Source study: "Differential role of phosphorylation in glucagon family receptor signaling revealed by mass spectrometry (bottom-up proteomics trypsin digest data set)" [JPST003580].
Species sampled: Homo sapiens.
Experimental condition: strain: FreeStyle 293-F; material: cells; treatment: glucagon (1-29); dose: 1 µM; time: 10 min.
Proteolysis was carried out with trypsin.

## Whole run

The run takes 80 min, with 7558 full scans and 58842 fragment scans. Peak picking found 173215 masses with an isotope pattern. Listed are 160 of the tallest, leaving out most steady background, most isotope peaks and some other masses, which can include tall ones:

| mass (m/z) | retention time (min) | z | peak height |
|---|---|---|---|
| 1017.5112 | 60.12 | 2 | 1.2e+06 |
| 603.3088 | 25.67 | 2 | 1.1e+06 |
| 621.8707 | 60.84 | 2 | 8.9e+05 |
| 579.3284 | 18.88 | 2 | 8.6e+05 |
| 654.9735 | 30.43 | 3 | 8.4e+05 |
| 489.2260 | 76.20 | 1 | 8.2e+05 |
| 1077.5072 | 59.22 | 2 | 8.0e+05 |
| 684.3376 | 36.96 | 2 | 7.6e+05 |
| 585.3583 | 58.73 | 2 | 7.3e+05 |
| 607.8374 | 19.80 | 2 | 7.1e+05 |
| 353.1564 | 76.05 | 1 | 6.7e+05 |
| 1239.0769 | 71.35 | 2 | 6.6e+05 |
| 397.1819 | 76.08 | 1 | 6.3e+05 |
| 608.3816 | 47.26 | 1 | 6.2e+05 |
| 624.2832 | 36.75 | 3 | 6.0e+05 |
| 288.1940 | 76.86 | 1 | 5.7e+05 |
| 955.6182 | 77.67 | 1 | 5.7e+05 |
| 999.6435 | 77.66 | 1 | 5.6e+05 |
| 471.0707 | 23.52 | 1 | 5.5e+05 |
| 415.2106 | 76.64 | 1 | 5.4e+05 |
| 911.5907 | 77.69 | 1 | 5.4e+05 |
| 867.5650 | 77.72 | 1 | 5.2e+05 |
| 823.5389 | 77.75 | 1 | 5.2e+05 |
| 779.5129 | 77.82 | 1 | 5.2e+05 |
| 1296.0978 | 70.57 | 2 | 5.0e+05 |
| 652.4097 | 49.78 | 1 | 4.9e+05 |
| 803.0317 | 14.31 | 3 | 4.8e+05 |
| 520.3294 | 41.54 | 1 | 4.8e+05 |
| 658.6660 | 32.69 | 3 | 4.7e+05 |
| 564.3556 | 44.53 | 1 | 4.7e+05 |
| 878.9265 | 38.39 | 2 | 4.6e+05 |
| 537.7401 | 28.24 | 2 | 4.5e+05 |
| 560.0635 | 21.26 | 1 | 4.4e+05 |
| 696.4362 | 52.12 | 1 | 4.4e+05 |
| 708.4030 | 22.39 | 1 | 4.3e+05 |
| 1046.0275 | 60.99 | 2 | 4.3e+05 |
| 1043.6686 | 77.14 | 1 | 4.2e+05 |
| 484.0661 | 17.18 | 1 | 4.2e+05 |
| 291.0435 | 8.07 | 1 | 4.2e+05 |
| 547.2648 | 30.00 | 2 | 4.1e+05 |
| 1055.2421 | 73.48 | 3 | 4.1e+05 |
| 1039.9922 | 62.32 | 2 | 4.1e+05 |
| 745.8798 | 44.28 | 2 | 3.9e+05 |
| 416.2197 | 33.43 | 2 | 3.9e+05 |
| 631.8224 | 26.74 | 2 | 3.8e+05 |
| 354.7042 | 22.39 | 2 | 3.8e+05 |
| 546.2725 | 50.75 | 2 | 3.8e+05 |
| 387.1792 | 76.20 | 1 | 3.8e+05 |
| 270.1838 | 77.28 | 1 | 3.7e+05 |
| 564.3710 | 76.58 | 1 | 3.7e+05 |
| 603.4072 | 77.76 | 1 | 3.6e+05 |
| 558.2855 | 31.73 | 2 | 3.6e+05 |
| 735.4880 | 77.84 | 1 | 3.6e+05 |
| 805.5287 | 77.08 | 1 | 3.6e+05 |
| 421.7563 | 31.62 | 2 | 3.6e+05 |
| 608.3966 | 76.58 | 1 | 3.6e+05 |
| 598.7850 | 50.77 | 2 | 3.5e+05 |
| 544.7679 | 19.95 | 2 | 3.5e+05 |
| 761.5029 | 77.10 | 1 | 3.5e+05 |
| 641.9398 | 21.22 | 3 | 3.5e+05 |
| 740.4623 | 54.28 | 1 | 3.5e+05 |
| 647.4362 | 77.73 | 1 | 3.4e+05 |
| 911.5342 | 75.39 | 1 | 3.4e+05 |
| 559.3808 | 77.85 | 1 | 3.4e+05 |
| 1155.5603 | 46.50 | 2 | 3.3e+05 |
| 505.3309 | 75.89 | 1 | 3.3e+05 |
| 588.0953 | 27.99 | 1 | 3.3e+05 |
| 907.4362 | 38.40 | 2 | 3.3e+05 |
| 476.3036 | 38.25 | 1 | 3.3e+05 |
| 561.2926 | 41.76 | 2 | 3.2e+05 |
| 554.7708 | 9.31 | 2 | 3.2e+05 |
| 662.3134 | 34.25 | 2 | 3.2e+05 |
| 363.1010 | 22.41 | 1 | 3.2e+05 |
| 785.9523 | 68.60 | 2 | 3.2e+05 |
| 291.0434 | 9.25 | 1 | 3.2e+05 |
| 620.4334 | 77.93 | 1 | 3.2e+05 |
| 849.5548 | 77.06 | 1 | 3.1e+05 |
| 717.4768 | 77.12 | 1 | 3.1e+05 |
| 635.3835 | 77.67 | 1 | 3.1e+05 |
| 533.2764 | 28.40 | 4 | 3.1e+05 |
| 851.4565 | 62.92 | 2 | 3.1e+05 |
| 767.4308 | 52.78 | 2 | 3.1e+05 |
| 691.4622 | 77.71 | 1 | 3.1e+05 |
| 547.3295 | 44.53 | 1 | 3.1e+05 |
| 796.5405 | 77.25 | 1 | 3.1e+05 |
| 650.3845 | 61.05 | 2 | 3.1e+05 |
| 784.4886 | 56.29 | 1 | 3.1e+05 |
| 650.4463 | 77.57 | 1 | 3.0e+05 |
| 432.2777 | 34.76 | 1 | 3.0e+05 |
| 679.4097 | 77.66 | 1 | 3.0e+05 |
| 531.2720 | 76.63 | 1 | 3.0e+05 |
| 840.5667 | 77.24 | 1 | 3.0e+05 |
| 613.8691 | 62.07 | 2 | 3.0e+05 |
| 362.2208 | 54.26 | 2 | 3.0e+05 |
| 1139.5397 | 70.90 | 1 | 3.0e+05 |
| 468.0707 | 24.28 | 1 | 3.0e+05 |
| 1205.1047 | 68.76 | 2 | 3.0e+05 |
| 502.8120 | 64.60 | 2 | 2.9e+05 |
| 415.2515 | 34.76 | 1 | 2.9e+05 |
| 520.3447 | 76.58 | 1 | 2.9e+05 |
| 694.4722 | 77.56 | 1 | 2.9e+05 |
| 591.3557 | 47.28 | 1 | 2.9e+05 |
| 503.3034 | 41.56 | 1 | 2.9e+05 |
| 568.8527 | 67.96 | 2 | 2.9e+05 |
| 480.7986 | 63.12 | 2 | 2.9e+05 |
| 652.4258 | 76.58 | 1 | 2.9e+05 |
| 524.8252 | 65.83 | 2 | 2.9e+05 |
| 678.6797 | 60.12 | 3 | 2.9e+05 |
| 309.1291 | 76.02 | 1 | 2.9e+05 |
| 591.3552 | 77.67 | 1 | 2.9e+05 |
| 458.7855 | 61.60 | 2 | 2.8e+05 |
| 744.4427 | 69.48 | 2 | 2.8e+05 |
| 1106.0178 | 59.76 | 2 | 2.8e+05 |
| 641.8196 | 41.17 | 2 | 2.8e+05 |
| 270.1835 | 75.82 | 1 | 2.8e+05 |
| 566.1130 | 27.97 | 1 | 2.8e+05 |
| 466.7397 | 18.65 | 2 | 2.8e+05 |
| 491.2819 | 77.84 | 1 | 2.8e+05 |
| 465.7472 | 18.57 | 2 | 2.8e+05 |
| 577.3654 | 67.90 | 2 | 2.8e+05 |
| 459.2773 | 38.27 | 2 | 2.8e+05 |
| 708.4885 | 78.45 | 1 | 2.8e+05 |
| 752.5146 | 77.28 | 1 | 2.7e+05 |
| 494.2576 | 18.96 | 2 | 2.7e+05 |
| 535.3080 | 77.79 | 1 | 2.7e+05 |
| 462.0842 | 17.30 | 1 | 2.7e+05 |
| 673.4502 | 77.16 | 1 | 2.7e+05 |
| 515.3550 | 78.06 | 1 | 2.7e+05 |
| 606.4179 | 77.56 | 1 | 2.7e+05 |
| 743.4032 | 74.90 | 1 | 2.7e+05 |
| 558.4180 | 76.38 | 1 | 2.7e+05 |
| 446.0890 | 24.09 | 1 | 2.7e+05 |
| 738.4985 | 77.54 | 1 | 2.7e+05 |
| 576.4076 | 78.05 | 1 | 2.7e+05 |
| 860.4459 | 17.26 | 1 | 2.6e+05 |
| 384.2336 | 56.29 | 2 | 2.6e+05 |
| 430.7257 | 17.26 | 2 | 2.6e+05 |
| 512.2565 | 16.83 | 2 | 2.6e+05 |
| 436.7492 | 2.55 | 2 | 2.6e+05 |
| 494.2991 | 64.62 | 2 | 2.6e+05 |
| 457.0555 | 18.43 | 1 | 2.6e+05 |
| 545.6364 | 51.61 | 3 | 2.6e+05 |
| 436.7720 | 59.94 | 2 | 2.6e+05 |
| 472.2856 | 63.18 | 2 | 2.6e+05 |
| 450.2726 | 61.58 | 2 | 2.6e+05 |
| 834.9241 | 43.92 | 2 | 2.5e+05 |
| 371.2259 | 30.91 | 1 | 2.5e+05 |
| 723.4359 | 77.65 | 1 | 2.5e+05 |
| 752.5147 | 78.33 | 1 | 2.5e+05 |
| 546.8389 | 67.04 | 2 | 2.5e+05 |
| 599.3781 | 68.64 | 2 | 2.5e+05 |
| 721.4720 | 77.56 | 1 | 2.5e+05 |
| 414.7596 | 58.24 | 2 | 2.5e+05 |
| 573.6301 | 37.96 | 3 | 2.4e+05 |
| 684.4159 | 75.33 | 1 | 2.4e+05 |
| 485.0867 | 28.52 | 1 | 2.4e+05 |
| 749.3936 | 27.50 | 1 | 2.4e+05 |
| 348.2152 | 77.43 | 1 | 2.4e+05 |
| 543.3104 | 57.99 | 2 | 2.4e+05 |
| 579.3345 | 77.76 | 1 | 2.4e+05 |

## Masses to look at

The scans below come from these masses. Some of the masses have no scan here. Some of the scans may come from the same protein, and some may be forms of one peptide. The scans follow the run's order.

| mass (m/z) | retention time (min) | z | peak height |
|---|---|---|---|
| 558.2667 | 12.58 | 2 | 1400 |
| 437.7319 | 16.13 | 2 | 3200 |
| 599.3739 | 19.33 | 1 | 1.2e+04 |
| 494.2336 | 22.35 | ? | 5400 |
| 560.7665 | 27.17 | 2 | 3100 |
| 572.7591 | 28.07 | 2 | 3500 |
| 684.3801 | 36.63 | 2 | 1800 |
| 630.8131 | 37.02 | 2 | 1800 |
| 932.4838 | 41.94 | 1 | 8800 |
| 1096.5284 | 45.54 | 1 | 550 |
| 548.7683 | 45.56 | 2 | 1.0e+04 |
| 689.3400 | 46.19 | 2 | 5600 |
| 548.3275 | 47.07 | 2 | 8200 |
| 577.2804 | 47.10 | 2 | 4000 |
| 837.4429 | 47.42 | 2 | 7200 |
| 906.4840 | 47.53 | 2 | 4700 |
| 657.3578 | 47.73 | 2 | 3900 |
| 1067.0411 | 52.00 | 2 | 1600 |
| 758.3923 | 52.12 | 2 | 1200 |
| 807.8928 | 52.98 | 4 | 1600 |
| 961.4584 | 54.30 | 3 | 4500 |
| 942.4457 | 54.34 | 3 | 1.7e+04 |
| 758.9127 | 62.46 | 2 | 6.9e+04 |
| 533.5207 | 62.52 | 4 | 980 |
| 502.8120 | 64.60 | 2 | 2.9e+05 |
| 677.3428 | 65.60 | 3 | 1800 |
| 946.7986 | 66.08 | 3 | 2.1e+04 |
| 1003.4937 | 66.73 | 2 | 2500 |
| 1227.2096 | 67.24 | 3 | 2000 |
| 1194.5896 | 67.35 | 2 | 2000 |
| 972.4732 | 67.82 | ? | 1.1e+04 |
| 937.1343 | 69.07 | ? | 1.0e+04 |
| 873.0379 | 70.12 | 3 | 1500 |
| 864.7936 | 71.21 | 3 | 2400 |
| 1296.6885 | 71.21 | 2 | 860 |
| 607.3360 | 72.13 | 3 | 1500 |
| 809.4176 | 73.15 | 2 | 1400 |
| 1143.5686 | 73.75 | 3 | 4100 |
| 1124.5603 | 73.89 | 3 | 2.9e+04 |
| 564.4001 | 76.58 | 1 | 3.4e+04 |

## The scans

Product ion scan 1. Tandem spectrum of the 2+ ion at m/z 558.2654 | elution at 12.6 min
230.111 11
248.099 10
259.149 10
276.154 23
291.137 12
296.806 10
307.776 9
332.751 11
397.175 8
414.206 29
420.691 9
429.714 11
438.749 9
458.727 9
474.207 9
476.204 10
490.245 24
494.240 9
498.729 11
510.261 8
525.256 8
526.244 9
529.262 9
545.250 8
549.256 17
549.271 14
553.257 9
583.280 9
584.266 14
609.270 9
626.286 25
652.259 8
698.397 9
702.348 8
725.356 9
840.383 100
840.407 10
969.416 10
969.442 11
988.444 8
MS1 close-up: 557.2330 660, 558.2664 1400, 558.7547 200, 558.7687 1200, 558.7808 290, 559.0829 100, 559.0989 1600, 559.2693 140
Matches: {"[+57.0215]-AERPDVDEK": 0.70}
Matched peaks: a(2) (230.111), y(2) (276.154), b(3)-NH3 (397.175), b(3) (414.206), b(7)++ (420.691), y(7)++ (429.714), b(8)-H2O++ (476.204), y(4) (490.245), y(8)++ (494.240), precursor-H2O++ (549.271), b(5)-NH3 (609.270), b(5) (626.286), b(6) (725.356), b(7) (840.383), y(7)-H2O (840.407), b(8) (969.416), y(8)-H2O (969.442)

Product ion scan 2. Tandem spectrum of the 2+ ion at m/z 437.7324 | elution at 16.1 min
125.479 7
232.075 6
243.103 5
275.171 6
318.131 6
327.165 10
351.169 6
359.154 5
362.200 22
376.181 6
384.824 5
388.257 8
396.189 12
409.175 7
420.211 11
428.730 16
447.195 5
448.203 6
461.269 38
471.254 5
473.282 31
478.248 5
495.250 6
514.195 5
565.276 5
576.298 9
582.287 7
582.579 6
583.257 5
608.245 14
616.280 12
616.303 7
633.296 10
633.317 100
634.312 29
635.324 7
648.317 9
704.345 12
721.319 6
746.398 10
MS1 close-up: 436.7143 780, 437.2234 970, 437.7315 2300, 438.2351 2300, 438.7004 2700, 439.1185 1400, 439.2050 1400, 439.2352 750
Matches: {"QLGDVSQK": 0.99}
Matched peaks: y(2) (275.171), GDVS internal (359.154), y(3) (362.200), b(4)-H2O (396.189), precursor-H2O++ (428.730), y(4) (461.269), b(5)-H2O (495.250), y(5) (576.298), b(6)-H2O (582.287), y(6)-NH3 (616.303), y(6) (633.317), y(7) (746.398)

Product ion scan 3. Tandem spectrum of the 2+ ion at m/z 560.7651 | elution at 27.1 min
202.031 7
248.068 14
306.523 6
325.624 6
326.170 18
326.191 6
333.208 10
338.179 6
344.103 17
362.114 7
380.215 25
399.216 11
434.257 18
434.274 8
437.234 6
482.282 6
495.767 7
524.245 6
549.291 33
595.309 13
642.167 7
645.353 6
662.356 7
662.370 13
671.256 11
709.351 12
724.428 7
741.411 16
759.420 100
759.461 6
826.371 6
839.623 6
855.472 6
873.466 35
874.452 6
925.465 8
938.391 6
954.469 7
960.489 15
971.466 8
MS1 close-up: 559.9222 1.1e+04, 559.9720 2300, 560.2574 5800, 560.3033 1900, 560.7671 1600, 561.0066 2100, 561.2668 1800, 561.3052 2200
Matches: {"C[+57.0215]SNPLDTSVK": 0.99}
Matched peaks: b(2) (248.068), PLD internal (326.170), y(3) (333.208), b(3)-H2O (344.103), b(3) (362.114), y(7)++ (380.215), y(4) (434.257), y(8)++ (437.234), y(5) (549.291), y(6)-NH3 (645.353), y(6) (662.370), y(7)-H2O (741.411), y(7) (759.420), y(8) (873.466), y(9) (960.489)

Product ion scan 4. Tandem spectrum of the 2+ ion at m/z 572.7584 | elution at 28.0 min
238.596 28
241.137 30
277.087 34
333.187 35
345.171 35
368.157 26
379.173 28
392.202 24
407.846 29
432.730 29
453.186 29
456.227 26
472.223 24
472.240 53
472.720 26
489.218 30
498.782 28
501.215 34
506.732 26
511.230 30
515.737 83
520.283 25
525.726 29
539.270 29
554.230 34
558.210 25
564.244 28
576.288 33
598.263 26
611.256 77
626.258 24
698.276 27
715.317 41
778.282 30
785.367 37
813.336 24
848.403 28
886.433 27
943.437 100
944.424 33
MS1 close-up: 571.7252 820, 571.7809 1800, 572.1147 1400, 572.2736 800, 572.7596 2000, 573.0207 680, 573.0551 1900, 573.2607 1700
Matches: {"NSGTEHWWK": 0.99}
Matched peaks: y(2) (333.187), TEH internal (368.157), EHW internal (453.186), y(7)++ (472.223), y(7)++ 13C (472.720), y(8)-H2O++ (506.732), y(8)++ (515.737), TEHW internal (554.230), precursor-NH3++ (564.244), b(6) (626.258), y(5) (785.367), y(6) (886.433), y(7) (943.437)

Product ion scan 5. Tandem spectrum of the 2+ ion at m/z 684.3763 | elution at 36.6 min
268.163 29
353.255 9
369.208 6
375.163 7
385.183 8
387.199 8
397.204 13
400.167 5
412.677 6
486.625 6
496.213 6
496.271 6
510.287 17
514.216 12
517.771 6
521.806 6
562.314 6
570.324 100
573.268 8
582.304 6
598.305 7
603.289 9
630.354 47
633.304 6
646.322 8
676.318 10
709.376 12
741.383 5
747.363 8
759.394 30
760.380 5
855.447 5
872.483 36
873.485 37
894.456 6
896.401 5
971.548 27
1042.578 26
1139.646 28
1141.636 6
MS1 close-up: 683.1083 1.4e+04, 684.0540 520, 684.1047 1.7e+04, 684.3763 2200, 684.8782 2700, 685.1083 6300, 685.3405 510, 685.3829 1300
Matches: {"VEPAVIEAQNAVK": 0.99}
Matched peaks: PAV internal (268.163), AQNA internal (385.183), b(4) (397.204), b(5) (496.271), PAVIE internal (510.287), y(10)++ (521.806), y(11)++ (570.324), y(6) (630.354), y(7)-H2O (741.383), y(7) (759.394), y(8)-NH3 (855.447), y(8) (872.483), y(8) 13C (873.485), y(9) (971.548), y(10) (1042.578), y(11) (1139.646)

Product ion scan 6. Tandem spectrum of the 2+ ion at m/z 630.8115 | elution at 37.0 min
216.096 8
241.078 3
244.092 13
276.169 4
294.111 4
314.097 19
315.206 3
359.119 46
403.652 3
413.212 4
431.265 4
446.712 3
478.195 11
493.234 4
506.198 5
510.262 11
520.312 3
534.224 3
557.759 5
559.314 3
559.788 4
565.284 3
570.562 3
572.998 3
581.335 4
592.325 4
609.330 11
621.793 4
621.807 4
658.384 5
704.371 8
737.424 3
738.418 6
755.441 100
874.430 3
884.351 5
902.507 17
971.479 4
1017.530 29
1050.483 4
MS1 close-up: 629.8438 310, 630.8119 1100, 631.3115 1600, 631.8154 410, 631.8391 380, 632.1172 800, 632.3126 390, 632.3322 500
Matches: {"[+57.0215]-GEDFPANNIVK": 0.40}
Matched peaks: a(2) (216.096), b(2) (244.092), b(3) (359.119), ANNI internal (413.212), PANNI internal (510.262), y(10)-NH3++ (565.284), PANNIV internal (609.330), precursor-H2O++ (621.807), y(6) (658.384), y(7)-NH3 (738.418), y(7) (755.441), b(8)-H2O (884.351), y(8) (902.507), y(9) (1017.530)

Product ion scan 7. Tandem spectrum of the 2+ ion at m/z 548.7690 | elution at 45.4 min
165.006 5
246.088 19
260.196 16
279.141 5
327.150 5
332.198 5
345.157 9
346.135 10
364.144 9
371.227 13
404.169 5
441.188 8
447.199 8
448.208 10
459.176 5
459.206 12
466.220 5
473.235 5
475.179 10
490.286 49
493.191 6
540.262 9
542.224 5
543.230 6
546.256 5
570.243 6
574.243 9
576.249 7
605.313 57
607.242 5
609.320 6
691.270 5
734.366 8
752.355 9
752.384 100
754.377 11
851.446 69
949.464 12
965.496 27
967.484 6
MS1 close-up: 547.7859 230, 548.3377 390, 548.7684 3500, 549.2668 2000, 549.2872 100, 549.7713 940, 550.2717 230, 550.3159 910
Matches: {"MNVFDTELK": 0.99}
Matched peaks: b(2) (246.088), y(2) (260.196), b(3)-H2O (327.150), b(3) (345.157), y(3)-H2O (371.227), DTEL internal (459.206), y(4) (490.286), FDTE internal (493.191), precursor-NH3++ (540.262), y(5) (605.313), b(6)-NH3 (691.270), y(6)-H2O (734.366), y(6) (752.384), y(7) (851.446), y(8) (965.496)

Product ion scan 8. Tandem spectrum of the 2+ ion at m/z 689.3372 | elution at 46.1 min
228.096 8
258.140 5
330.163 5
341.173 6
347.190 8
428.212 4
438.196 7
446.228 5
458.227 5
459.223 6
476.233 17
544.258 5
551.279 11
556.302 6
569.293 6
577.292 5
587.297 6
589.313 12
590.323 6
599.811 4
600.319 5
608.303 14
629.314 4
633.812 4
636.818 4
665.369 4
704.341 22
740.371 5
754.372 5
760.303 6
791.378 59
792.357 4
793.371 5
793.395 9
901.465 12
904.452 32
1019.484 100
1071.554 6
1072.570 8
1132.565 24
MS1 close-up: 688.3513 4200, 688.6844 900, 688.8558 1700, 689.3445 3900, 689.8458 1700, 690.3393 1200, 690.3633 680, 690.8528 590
Matches: {"GSTLDLSDLEAEK": 0.99}
Matched peaks: b(3)-H2O (228.096), y(2)-H2O (258.140), y(3)-NH3 (330.163), b(4)-H2O (341.173), y(3) (347.190), y(4)-H2O (458.227), y(4) (476.233), b(6)-H2O (569.293), b(6) (587.297), y(5) (589.313), y(11)-H2O++ (608.303), y(6) (704.341), y(7) (791.378), y(8) (904.452), y(9) (1019.484), y(10) (1132.565)

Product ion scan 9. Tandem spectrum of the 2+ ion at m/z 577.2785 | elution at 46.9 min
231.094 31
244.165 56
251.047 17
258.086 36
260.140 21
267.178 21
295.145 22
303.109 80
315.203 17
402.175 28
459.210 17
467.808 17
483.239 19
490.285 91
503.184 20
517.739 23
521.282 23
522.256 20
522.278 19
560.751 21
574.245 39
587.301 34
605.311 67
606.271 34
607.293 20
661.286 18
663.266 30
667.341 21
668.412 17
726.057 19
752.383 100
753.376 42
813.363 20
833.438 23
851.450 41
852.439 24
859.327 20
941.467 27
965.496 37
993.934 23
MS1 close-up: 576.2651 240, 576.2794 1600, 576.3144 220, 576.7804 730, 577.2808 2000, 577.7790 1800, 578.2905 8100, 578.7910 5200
Against scan 7, the neutral mass is about 57.02 Da heavier. The peaks in common include scan 7's y(4), y(5), y(6), y(7) and y(8). Shifted by that mass: scan 7's b(2) to 303.109, b(3) to 402.175.
Matches: {"[+57.0215]-MNVFDTELK": 0.85}
Matched peaks: TE internal (231.094), b(2) (303.109), b(3) (402.175), DTEL internal (459.210), y(4) (490.285), y(5)-H2O (587.301), y(5) (605.311), y(6) (752.383), y(7)-H2O (833.438), y(7) (851.450), y(8) (965.496)

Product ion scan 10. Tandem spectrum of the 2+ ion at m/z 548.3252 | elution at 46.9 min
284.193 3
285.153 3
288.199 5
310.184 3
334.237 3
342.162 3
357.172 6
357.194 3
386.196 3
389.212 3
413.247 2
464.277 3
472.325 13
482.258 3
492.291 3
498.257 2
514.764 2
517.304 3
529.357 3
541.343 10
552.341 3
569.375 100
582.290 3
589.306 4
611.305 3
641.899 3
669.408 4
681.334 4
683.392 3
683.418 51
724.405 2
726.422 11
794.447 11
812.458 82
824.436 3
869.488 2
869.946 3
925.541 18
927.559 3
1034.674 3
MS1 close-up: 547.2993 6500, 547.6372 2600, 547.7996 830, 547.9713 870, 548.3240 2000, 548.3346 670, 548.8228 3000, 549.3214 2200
Matches: {"GLIENPALLR": 0.99}
Matched peaks: b(3) (284.193), y(2) (288.199), IEN internal (357.172), b(4) (413.247), y(4) (472.325), y(5)-NH3 (552.341), y(5) (569.375), y(6) (683.418), y(7)-H2O (794.447), y(7) (812.458), y(8) (925.541)

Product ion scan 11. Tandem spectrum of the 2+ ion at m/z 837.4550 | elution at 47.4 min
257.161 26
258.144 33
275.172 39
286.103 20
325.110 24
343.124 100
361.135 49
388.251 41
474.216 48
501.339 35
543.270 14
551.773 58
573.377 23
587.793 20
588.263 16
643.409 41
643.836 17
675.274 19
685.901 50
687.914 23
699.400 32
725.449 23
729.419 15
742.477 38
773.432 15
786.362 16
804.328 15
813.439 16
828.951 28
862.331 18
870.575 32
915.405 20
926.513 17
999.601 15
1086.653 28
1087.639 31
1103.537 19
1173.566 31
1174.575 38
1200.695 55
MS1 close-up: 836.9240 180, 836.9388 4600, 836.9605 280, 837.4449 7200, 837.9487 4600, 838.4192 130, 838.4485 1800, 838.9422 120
Matches: {"[+42.0106]-SSSGLNSEKVAALIQK": 0.99}
Matched peaks: y(2)-H2O (257.161), y(2)-NH3 (258.144), y(2) (275.172), b(3)-H2O (286.103), b(4)-H2O (343.124), b(4) (361.135), y(3) (388.251), b(5) (474.216), y(4) (501.339), b(11)++ (551.773), b(6) (588.263), y(6) (643.409), b(13)++ (643.836), y(13)++ (685.901), y(7)-NH3 (725.449), y(14)++ (729.419), y(7) (742.477), b(8) (804.328), precursor-NH3++ (828.951), y(8) (870.575), b(9)-NH3 (915.405), y(9) (999.601), y(10) (1086.653), b(12) (1173.566), b(12) 13C (1174.575), y(11) (1200.695)

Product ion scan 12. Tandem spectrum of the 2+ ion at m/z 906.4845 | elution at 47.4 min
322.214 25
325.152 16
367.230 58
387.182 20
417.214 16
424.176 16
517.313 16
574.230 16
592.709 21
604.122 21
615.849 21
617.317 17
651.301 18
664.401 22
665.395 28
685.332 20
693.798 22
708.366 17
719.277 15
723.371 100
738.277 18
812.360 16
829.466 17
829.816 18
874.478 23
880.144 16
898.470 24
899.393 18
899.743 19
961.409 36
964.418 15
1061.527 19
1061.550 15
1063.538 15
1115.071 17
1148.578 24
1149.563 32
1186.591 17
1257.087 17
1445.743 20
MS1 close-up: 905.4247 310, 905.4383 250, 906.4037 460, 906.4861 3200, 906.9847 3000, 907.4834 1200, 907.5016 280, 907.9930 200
Matches: {"[+57.0215]-VPLPSLSPTM[+15.9949]QAGTIAR": 0.40}
Matched peaks: b(3) (367.230), y(5) (517.313), b(6) (664.401), y(14)++ (723.371), y(10) (1061.550), y(11) (1148.578), y(14) (1445.743)

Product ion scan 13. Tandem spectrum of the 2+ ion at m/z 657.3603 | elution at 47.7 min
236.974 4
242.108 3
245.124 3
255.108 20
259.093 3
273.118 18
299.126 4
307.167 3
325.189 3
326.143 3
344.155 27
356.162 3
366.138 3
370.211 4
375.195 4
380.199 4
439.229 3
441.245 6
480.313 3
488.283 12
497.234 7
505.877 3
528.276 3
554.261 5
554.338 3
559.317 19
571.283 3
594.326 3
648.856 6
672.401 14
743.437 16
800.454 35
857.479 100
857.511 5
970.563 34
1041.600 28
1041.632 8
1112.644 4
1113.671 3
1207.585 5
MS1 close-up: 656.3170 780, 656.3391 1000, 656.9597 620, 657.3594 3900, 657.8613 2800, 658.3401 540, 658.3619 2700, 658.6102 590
Matches: {"[+57.0215]-GSAALGGALALAER": 0.65}
Matched peaks: a(3) (245.124), b(3)-H2O (255.108), b(3) (273.118), b(4)-H2O (326.143), b(4) (344.155), y(3) (375.195), b(5)-H2O (439.229), y(4) (488.283), y(5) (559.317), b(7) (571.283), y(6) (672.401), y(7) (743.437), y(8) (800.454), y(9) (857.479), y(10) (970.563), y(11) (1041.600), y(12) (1112.644)

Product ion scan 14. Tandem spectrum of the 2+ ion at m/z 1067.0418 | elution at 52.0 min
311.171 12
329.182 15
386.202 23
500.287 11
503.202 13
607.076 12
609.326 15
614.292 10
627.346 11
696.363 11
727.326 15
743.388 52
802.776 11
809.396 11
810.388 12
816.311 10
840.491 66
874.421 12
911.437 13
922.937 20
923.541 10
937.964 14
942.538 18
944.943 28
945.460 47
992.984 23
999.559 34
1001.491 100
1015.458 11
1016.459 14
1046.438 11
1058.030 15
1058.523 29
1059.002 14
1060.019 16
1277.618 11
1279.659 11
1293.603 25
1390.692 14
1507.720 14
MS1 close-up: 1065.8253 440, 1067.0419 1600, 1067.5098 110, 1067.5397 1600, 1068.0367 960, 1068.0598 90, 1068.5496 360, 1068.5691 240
Matches: {"LLSAERAVTGYNDPETGNII": 0.60}
Matched peaks: AVTG internal (329.182), TGNI internal (386.202), y(7) (743.388), b(8) (840.491), b(18)++ (944.943), b(19)-NH3++ (992.984), b(19)++ (1001.491), precursor-H2O++ (1058.030), precursor-NH3++ (1058.523), y(12) (1293.603), b(13) (1390.692)

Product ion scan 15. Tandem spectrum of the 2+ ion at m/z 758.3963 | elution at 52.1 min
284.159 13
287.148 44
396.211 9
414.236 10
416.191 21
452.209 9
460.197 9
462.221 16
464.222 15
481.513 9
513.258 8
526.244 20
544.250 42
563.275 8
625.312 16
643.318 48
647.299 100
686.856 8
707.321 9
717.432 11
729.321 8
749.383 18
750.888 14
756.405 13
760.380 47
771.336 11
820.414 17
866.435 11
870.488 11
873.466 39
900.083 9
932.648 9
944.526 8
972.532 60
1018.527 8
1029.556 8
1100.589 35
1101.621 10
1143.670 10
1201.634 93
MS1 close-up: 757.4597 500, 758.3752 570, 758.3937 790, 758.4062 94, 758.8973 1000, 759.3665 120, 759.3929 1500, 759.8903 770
Matches: {"[+57.0215]-AWTQVLLGQAEDK": 0.70}
Matched peaks: a(2) (287.148), b(3) (416.191), y(4) (462.221), b(4)-H2O (526.244), b(4) (544.250), b(5)-H2O (625.312), b(5) (643.318), y(6) (647.299), precursor-H2O++ (749.383), b(6) (756.405), y(7) (760.380), y(8) (873.466), y(9) (972.532), y(10) (1100.589), y(11) (1201.634)

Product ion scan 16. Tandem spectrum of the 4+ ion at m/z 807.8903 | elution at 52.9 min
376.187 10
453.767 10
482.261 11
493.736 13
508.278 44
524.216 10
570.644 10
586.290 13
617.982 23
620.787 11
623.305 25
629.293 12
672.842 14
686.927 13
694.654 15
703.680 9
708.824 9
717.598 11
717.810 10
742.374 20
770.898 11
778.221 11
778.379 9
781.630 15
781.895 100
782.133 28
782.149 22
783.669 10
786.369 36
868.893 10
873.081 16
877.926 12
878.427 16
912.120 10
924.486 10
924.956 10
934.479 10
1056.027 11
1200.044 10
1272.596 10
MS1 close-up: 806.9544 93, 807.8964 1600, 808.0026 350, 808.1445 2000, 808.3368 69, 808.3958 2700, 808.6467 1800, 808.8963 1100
Matches: {"[+57.0215]-LETMPLYLEDDIRPDIKDDIYDPTYK": 0.35}
Matched peaks: y(4) (508.278), y(15)+++ (617.982), y(10)-NH3++ (620.787), y(5) (623.305), b(5) (629.293), b(6) (742.374), y(6) (786.369)

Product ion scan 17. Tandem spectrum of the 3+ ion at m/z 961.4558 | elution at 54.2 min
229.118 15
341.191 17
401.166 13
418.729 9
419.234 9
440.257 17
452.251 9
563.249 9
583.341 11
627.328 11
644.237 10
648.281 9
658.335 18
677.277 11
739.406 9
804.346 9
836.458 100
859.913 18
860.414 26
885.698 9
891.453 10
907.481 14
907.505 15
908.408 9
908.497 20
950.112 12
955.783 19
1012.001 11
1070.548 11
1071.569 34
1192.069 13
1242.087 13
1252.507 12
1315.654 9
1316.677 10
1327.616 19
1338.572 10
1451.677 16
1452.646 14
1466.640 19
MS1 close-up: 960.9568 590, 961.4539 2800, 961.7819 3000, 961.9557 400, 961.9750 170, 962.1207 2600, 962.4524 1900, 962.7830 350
Matches: {"VEGDTC[+57.0215]SLNEFTITGSTYAPIGEVH[+57.0215]K": 0.40}
Matched peaks: b(2) (229.118), y(2) (341.191), b(4) (401.166), y(7)++ (418.729), y(7)++ 13C (419.234), y(3) (440.257), b(6)-H2O (644.237), y(12)++ (658.335), y(6) (739.406), y(7) (836.458), y(8) (907.505), precursor-NH3+++ (955.783), y(9) (1070.548), b(11) (1252.507), y(12) (1315.654), y(24)++ (1327.616), b(13) (1466.640)

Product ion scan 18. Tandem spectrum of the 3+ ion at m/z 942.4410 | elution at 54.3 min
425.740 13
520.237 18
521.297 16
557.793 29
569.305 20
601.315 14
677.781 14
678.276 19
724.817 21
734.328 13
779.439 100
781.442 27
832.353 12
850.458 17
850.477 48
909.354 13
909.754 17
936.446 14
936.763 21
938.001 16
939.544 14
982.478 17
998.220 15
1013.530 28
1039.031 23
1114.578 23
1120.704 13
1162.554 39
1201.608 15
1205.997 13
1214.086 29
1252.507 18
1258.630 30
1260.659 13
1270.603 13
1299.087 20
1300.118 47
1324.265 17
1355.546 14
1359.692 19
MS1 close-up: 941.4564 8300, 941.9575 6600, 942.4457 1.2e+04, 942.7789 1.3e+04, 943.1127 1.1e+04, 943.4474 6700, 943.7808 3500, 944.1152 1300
Matches: {"VEGDTC[+57.0215]SLNEFTITGSTYAPIGEVHK": 0.99}
Matched peaks: y(8)++ (425.740), y(10)++ (557.793), y(5) (569.305), y(11)++ (601.315), y(7) (779.439), y(8) (850.477), precursor-H2O+++ (936.446), precursor-NH3+++ (936.763), y(18)++ (982.478), y(9) (1013.530), y(19)++ (1039.031), y(10) (1114.578), y(21)++ (1162.554), y(11) (1201.608), b(11) (1252.507), y(12) (1258.630), y(23)++ (1270.603), y(24)++ (1299.087), y(13) (1359.692)

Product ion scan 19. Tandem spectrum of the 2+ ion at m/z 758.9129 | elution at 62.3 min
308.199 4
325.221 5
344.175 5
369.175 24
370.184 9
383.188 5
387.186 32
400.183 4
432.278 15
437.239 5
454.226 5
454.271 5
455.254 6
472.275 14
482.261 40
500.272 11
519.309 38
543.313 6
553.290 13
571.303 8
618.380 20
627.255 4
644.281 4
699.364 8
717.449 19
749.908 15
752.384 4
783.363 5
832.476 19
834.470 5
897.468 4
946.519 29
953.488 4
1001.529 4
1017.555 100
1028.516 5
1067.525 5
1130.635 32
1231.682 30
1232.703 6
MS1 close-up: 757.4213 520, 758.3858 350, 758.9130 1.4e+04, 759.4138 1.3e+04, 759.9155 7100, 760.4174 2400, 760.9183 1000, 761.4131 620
Matches: {"GVETIANDVVSLATK": 0.99}
Matched peaks: b(4)-H2O (369.175), b(4) (387.186), ANDV internal (400.183), y(4) (432.278), a(5) (472.275), b(5)-H2O (482.261), b(5) (500.272), y(5) (519.309), a(6) (543.313), b(6)-H2O (553.290), b(6) (571.303), y(6) (618.380), y(7) (717.449), precursor-H2O++ (749.908), y(8) (832.476), y(9) (946.519), y(10) (1017.555), b(11)-H2O (1067.525), y(11) (1130.635), y(12) (1231.682)

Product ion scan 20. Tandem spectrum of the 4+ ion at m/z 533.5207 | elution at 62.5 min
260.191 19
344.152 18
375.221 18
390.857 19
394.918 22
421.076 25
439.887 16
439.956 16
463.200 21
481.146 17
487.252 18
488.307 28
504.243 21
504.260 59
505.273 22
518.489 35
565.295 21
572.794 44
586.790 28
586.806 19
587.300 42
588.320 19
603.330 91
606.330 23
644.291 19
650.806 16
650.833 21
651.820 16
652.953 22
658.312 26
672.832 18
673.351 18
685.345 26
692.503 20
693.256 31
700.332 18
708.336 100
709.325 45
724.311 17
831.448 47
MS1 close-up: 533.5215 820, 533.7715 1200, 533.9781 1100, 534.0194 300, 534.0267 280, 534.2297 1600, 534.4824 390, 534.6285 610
Matches: {"GRLDSELRNMQDLVEDLK": 0.90}
Matched peaks: y(2) (260.191), y(3) (375.221), y(4) (504.260), b(10)++ (586.790), y(5) (603.330), b(11)++ (650.833), b(6) (658.312), b(12)++ (708.336), y(7) (831.448)

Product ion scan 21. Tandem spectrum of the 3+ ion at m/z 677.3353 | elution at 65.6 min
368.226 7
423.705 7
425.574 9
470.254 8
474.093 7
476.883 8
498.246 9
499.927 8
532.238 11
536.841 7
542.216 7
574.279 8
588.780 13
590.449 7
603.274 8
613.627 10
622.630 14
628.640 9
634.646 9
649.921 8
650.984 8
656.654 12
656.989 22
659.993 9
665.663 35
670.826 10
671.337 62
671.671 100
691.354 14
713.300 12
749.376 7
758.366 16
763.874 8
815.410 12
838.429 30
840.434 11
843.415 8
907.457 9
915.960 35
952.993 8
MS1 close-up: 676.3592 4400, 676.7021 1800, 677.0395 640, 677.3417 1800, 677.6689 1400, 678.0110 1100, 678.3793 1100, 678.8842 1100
Matches: none found

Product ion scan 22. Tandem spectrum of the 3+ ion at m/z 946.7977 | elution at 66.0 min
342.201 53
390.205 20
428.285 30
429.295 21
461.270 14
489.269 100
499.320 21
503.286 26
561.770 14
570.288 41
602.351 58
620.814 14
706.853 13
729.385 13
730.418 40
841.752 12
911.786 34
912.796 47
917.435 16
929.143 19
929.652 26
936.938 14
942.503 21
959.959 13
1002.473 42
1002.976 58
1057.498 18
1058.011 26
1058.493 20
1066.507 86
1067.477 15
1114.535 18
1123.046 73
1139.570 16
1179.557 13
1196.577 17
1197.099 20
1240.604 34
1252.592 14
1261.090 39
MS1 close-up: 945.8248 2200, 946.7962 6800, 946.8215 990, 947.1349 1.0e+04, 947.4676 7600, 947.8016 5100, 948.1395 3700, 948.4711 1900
Matches: {"IVEFLQSFDEITAM[+57.0215]TGDGVNDAPALK": 0.20, "IVEFLQSFDEITAMTGD[+57.0215]GVNDAPALK": 0.05, "IVEFLQSFDEITAMTGDGVND[+57.0215]APALK": 0.05}
The fragments leave the site open.
Matched peaks (top candidate): b(3) (342.201), y(4) (428.285), a(4) (461.270), b(4) (489.269), y(5) (499.320), y(12)-H2O++ (570.288), b(5) (602.351), y(19)-H2O++ (1002.473), y(19)-H2O++ 13C (1002.976), y(12)-H2O (1139.570)

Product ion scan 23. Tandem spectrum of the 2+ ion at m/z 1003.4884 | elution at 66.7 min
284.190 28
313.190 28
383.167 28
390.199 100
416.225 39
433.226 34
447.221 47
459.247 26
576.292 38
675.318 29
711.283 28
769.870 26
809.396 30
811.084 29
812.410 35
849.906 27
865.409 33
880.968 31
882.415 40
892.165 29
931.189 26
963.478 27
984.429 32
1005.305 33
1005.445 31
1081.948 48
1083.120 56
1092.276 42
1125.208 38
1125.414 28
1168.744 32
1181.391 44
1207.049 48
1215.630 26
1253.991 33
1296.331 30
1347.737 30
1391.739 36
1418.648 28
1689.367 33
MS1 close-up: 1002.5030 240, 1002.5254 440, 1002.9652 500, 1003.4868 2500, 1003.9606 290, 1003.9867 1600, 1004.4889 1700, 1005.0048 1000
Matches: unidentified

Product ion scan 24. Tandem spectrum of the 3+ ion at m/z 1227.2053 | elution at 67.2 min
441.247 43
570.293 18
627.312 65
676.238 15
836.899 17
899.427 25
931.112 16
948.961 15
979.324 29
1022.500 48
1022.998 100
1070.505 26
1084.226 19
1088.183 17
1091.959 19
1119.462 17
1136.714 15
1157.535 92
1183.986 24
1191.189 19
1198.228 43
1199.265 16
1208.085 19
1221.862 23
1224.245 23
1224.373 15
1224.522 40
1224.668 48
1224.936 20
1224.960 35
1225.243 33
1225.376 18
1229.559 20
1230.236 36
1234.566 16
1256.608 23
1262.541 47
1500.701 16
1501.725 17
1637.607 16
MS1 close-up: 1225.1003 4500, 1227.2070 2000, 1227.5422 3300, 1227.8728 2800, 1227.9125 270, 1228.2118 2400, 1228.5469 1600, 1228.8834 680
Matches: {"[+57.0215]-TDADSESDNSDNNTIFVQGLGEGVSTDQVGEFFK": 0.30}
Matched peaks: y(3) (441.247), y(4) (570.293), y(5) (627.312), b(6) (676.238), y(17)++ (899.427), y(18)++ (948.961), y(19)++ (1022.500), y(19)++ 13C (1022.998), y(9) (1070.505), y(10) (1157.535), y(11) (1256.608)

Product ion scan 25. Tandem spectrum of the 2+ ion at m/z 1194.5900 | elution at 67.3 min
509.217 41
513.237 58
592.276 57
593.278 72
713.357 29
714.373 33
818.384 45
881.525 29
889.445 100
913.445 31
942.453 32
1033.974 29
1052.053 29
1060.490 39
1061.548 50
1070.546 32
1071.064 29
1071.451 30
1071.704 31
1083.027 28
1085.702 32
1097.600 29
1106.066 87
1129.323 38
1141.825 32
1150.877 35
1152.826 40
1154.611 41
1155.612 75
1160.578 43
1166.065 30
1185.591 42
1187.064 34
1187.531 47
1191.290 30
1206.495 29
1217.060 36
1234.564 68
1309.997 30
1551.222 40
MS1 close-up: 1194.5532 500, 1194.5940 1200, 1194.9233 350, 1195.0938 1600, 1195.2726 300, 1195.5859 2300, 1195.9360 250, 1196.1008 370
Matches: {"SIFHEVSQLISSGNPTVQTLAC[+57.0215]": 0.60}
Matched peaks: y(5) (592.276), b(6) (713.357), y(8) (889.445), y(10) (1060.490), b(20)-NH3++ (1061.548), b(10) (1154.611), precursor-H2O++ (1185.591), y(12) (1234.564)

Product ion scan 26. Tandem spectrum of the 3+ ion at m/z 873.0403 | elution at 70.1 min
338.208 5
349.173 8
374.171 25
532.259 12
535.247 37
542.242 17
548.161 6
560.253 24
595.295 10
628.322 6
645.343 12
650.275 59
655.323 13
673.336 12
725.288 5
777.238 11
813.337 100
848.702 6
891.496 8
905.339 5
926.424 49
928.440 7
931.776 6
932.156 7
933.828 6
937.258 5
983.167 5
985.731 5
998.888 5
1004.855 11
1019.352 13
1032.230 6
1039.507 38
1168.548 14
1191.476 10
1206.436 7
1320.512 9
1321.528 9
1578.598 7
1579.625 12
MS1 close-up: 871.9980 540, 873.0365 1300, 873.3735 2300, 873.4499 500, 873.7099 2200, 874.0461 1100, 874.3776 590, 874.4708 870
Matches: {"EIMWINDC[+57.0215]EEEELLYDWSDK": 0.99}
Matched peaks: y(3) (349.173), b(3) (374.171), a(4) (532.259), y(4) (535.247), b(4)-H2O (542.242), C[+57.0215]EEE internal (548.161), b(4) (560.253), a(5) (645.343), y(5) (650.275), b(5)-H2O (655.323), b(5) (673.336), y(6) (813.337), y(7) (926.424), y(8) (1039.507), y(9) (1168.548), b(9) (1191.476), b(10) (1320.512), b(12) (1578.598)

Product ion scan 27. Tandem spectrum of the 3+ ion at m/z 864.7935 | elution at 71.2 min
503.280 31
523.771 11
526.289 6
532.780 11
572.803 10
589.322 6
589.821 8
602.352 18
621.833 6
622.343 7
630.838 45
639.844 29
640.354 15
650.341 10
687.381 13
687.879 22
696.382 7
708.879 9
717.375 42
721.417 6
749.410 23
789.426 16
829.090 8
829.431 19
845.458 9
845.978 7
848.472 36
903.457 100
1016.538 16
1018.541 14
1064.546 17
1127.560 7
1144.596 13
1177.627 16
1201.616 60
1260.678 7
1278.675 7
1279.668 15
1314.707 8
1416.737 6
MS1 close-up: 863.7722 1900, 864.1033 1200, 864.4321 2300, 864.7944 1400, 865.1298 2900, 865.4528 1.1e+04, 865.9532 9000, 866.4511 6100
Matches: {"LHVNWVVSELTLGQIWDVDLQK": 0.99}
Matched peaks: y(4) (503.280), b(9)-H2O++ (523.771), b(9)++ (532.780), y(9)++ (572.803), b(10)++ (589.322), b(10)++ 13C (589.821), y(5) (602.352), a(5) (622.343), b(11)-H2O++ (630.838), b(11)++ (639.844), b(5) (650.341), b(12)-H2O++ (687.381), b(12)-NH3++ (687.879), b(12)++ (696.382), y(6) (717.375), a(6) (721.417), b(6) (749.410), y(14)++ (829.431), b(15)++ (845.458), b(7) (848.472), y(7) (903.457), y(8) (1016.538), b(9) (1064.546), y(9)-NH3 (1127.560), y(9) (1144.596), b(10) (1177.627), y(10) (1201.616), b(11)-H2O (1260.678), b(11) (1278.675), y(11) (1314.707)

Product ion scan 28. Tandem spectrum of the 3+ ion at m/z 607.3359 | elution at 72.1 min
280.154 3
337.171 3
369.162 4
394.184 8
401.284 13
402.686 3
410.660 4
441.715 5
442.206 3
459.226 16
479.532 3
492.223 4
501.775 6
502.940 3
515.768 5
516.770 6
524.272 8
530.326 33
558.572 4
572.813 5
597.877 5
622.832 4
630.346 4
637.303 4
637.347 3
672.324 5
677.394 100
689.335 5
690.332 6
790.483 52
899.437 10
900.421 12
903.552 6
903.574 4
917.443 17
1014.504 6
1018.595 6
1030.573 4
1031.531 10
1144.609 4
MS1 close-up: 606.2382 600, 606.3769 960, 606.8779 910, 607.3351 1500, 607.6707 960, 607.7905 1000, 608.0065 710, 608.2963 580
Matches: {"QHQPPTLDLLFELLR": 0.99}
Matched peaks: b(3) (394.184), y(3) (401.284), b(8)++ (459.226), b(9)++ (515.768), PPTLD internal (524.272), y(4) (530.326), y(5) (677.394), b(6) (689.335), y(6) (790.483), b(8)-H2O (899.437), b(8)-NH3 (900.421), y(7) (903.574), b(8) (917.443), y(8) (1018.595)

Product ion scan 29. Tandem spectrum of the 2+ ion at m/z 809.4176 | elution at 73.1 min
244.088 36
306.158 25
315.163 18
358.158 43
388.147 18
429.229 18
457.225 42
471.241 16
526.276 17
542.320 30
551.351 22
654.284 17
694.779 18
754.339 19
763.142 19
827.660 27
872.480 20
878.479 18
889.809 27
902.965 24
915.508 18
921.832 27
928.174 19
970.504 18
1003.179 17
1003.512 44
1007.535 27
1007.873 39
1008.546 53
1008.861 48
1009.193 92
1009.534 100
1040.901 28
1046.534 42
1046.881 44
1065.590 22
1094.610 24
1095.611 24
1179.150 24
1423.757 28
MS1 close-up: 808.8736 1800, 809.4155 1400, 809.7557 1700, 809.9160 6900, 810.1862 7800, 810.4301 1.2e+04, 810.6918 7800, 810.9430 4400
Matches: no confident match

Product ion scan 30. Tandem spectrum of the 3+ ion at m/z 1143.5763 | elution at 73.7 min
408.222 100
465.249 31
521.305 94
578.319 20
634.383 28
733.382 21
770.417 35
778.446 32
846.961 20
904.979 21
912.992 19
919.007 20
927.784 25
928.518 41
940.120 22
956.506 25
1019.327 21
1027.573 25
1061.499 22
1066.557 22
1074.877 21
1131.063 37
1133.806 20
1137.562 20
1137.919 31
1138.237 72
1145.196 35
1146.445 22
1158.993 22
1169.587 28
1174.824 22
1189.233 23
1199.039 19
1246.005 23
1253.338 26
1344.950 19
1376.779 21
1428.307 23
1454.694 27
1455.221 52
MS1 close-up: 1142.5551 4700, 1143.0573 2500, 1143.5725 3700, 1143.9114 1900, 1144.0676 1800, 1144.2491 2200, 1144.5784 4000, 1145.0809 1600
Matches: {"[+57.0215]-KPPTFGDASVIALELLNSGYEFDEGSIIFNK": 0.30, "KPPTFGDASVIALELLNSGYE[+57.0215]FDEGSIIFNK": 0.05}
The fragments leave the site open.
Matched peaks (top candidate): y(3) (408.222), y(4) (521.305), y(5) (634.383), b(14)-H2O++ (733.382), y(7) (778.446), b(16)-NH3++ (846.961), precursor-H2O+++ (1137.562), precursor-NH3+++ (1137.919), y(10) (1169.587), b(27)++ (1454.694)

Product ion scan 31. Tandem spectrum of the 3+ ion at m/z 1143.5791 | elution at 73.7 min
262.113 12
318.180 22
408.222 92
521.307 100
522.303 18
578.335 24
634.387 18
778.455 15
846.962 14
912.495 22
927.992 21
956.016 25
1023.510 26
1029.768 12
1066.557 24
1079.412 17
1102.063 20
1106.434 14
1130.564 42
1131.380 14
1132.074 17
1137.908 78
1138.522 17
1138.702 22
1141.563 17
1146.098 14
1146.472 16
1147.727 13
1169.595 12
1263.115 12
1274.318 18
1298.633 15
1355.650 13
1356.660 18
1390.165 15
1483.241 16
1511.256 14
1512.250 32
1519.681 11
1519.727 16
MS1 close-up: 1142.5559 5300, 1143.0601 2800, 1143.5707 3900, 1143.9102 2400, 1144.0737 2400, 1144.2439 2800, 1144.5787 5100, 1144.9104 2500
Matches: not identified

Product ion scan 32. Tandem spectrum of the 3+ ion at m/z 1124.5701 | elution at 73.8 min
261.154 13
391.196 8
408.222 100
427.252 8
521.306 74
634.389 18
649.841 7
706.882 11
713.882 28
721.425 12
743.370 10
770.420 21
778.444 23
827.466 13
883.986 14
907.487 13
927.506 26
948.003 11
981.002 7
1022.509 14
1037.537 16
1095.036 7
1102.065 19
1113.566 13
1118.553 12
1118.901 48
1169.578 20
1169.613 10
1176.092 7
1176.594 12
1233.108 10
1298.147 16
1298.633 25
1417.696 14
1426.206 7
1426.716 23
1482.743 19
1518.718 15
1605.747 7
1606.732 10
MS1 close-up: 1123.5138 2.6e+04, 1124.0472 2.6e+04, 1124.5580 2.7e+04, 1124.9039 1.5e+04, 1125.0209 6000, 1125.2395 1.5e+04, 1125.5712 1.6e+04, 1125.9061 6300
Matches: {"KPPTFGDASVIALELLNSGYEFDEGSIIFNK": 0.99}
Matched peaks: y(2) (261.154), y(3)-NH3 (391.196), y(3) (408.222), IALE internal (427.252), y(4) (521.306), y(5) (634.389), b(14)++ (713.882), y(6) (721.425), b(7) (743.370), b(15)++ (770.420), y(7) (778.444), b(17)++ (883.986), y(8) (907.487), b(18)++ (927.506), y(9) (1022.509), b(20)++ (1037.537), b(21)++ (1102.065), precursor-H2O+++ (1118.553), precursor-NH3+++ (1118.901), y(10) (1169.578), b(23)++ (1233.108), y(11) (1298.633), b(27)-NH3++ (1417.696), b(27)++ (1426.206), b(28)++ (1482.743), y(13) (1518.718), y(14) (1605.747)

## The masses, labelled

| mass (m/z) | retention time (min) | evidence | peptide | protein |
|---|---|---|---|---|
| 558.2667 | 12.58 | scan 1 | [+57.0215]-AERPDVDEK (uncertain) | DYNC1H1, if the peptide is right |
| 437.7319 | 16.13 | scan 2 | QLGDVSQK | SSBP1 |
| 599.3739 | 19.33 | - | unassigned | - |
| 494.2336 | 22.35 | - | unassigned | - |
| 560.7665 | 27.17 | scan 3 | C[+57.0215]SNPLDTSVK | CTPS1 |
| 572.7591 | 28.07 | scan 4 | NSGTEHWWK | IPO9 |
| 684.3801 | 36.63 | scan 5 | VEPAVIEAQNAVK | DYNC1H1 |
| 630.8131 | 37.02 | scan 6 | [+57.0215]-GEDFPANNIVK (only a guess) | SSR1, if the peptide is right |
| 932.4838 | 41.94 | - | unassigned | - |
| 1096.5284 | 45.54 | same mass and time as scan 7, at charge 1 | MNVFDTELK | ATP2A2 |
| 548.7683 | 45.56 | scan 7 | MNVFDTELK | ATP2A2 |
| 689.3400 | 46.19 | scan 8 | GSTLDLSDLEAEK | SCD |
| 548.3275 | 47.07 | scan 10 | GLIENPALLR | NDUFB4 |
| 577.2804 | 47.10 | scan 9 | [+57.0215]-MNVFDTELK | ATP2A2 |
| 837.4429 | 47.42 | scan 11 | [+42.0106]-SSSGLNSEKVAALIQK | BLMH |
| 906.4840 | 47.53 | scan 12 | [+57.0215]-VPLPSLSPTM[+15.9949]QAGTIAR (only a guess) | DLAT, if the peptide is right |
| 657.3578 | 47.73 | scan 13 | [+57.0215]-GSAALGGALALAER (uncertain) | MZT2B, if the peptide is right |
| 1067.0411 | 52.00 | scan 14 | LLSAERAVTGYNDPETGNII (uncertain) | DSP, if the peptide is right |
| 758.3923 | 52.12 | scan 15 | [+57.0215]-AWTQVLLGQAEDK (uncertain) | DYNC1H1, if the peptide is right |
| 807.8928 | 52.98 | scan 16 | [+57.0215]-LETMPLYLEDDIRPDIKDDIYDPTYK (only a guess) | SCD, if the peptide is right |
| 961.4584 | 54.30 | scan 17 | VEGDTC[+57.0215]SLNEFTITGSTYAPIGEVH[+57.0215]K (only a guess) | ATP2A2, if the peptide is right |
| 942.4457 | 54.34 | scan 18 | VEGDTC[+57.0215]SLNEFTITGSTYAPIGEVHK | ATP2A2 |
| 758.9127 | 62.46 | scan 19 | GVETIANDVVSLATK | DLAT |
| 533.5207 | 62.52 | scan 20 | GRLDSELRNMQDLVEDLK | KRT6C (or a close relative), a contaminant |
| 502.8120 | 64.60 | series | likely an ethoxylated polymer, one of a series 44.026 Da apart in neutral mass | - |
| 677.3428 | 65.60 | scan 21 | unassigned | - |
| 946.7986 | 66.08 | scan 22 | IVEFLQSFDEITAM[+57.0215]TGDGVNDAPALK (only a guess) | ATP2A2, if the peptide is right |
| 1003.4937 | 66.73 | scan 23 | unassigned | - |
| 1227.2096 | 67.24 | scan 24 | [+57.0215]-TDADSESDNSDNNTIFVQGLGEGVSTDQVGEFFK (only a guess) | TAF15, if the peptide is right |
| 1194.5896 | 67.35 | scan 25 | SIFHEVSQLISSGNPTVQTLAC[+57.0215] (uncertain) | XPO4, if the peptide is right |
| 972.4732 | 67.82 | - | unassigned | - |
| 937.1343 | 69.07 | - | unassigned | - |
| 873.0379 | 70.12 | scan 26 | EIMWINDC[+57.0215]EEEELLYDWSDK | DSP |
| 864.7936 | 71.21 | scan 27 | LHVNWVVSELTLGQIWDVDLQK | DYNC1H1 |
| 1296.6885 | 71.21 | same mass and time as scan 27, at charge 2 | LHVNWVVSELTLGQIWDVDLQK | DYNC1H1 |
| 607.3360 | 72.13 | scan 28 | QHQPPTLDLLFELLR | ARFGEF3 |
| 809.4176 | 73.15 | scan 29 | unassigned | - |
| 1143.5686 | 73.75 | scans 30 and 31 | [+57.0215]-KPPTFGDASVIALELLNSGYEFDEGSIIFNK (only a guess) | ATP5F1C, if the peptide is right |
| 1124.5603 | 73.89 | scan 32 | KPPTFGDASVIALELLNSGYEFDEGSIIFNK | ATP5F1C |
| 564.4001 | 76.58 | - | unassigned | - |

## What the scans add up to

- Scans 5 and 27: 2 peptides of Cytoplasmic dynein 1 heavy chain 1 (DYNC1H1, Q14204). These scans cover residues 1420-1441 and 3285-3297 of its 4646 residues. Scans 1 and 15 may belong here too.
- Scans 7, 9 and 18: 2 peptides of Sarcoplasmic/endoplasmic reticulum calcium ATPase 2 (ATP2A2, P16615). These scans cover residues 372-397 and 452-460 of its 1042 residues. Scans 17 and 22 may belong here too.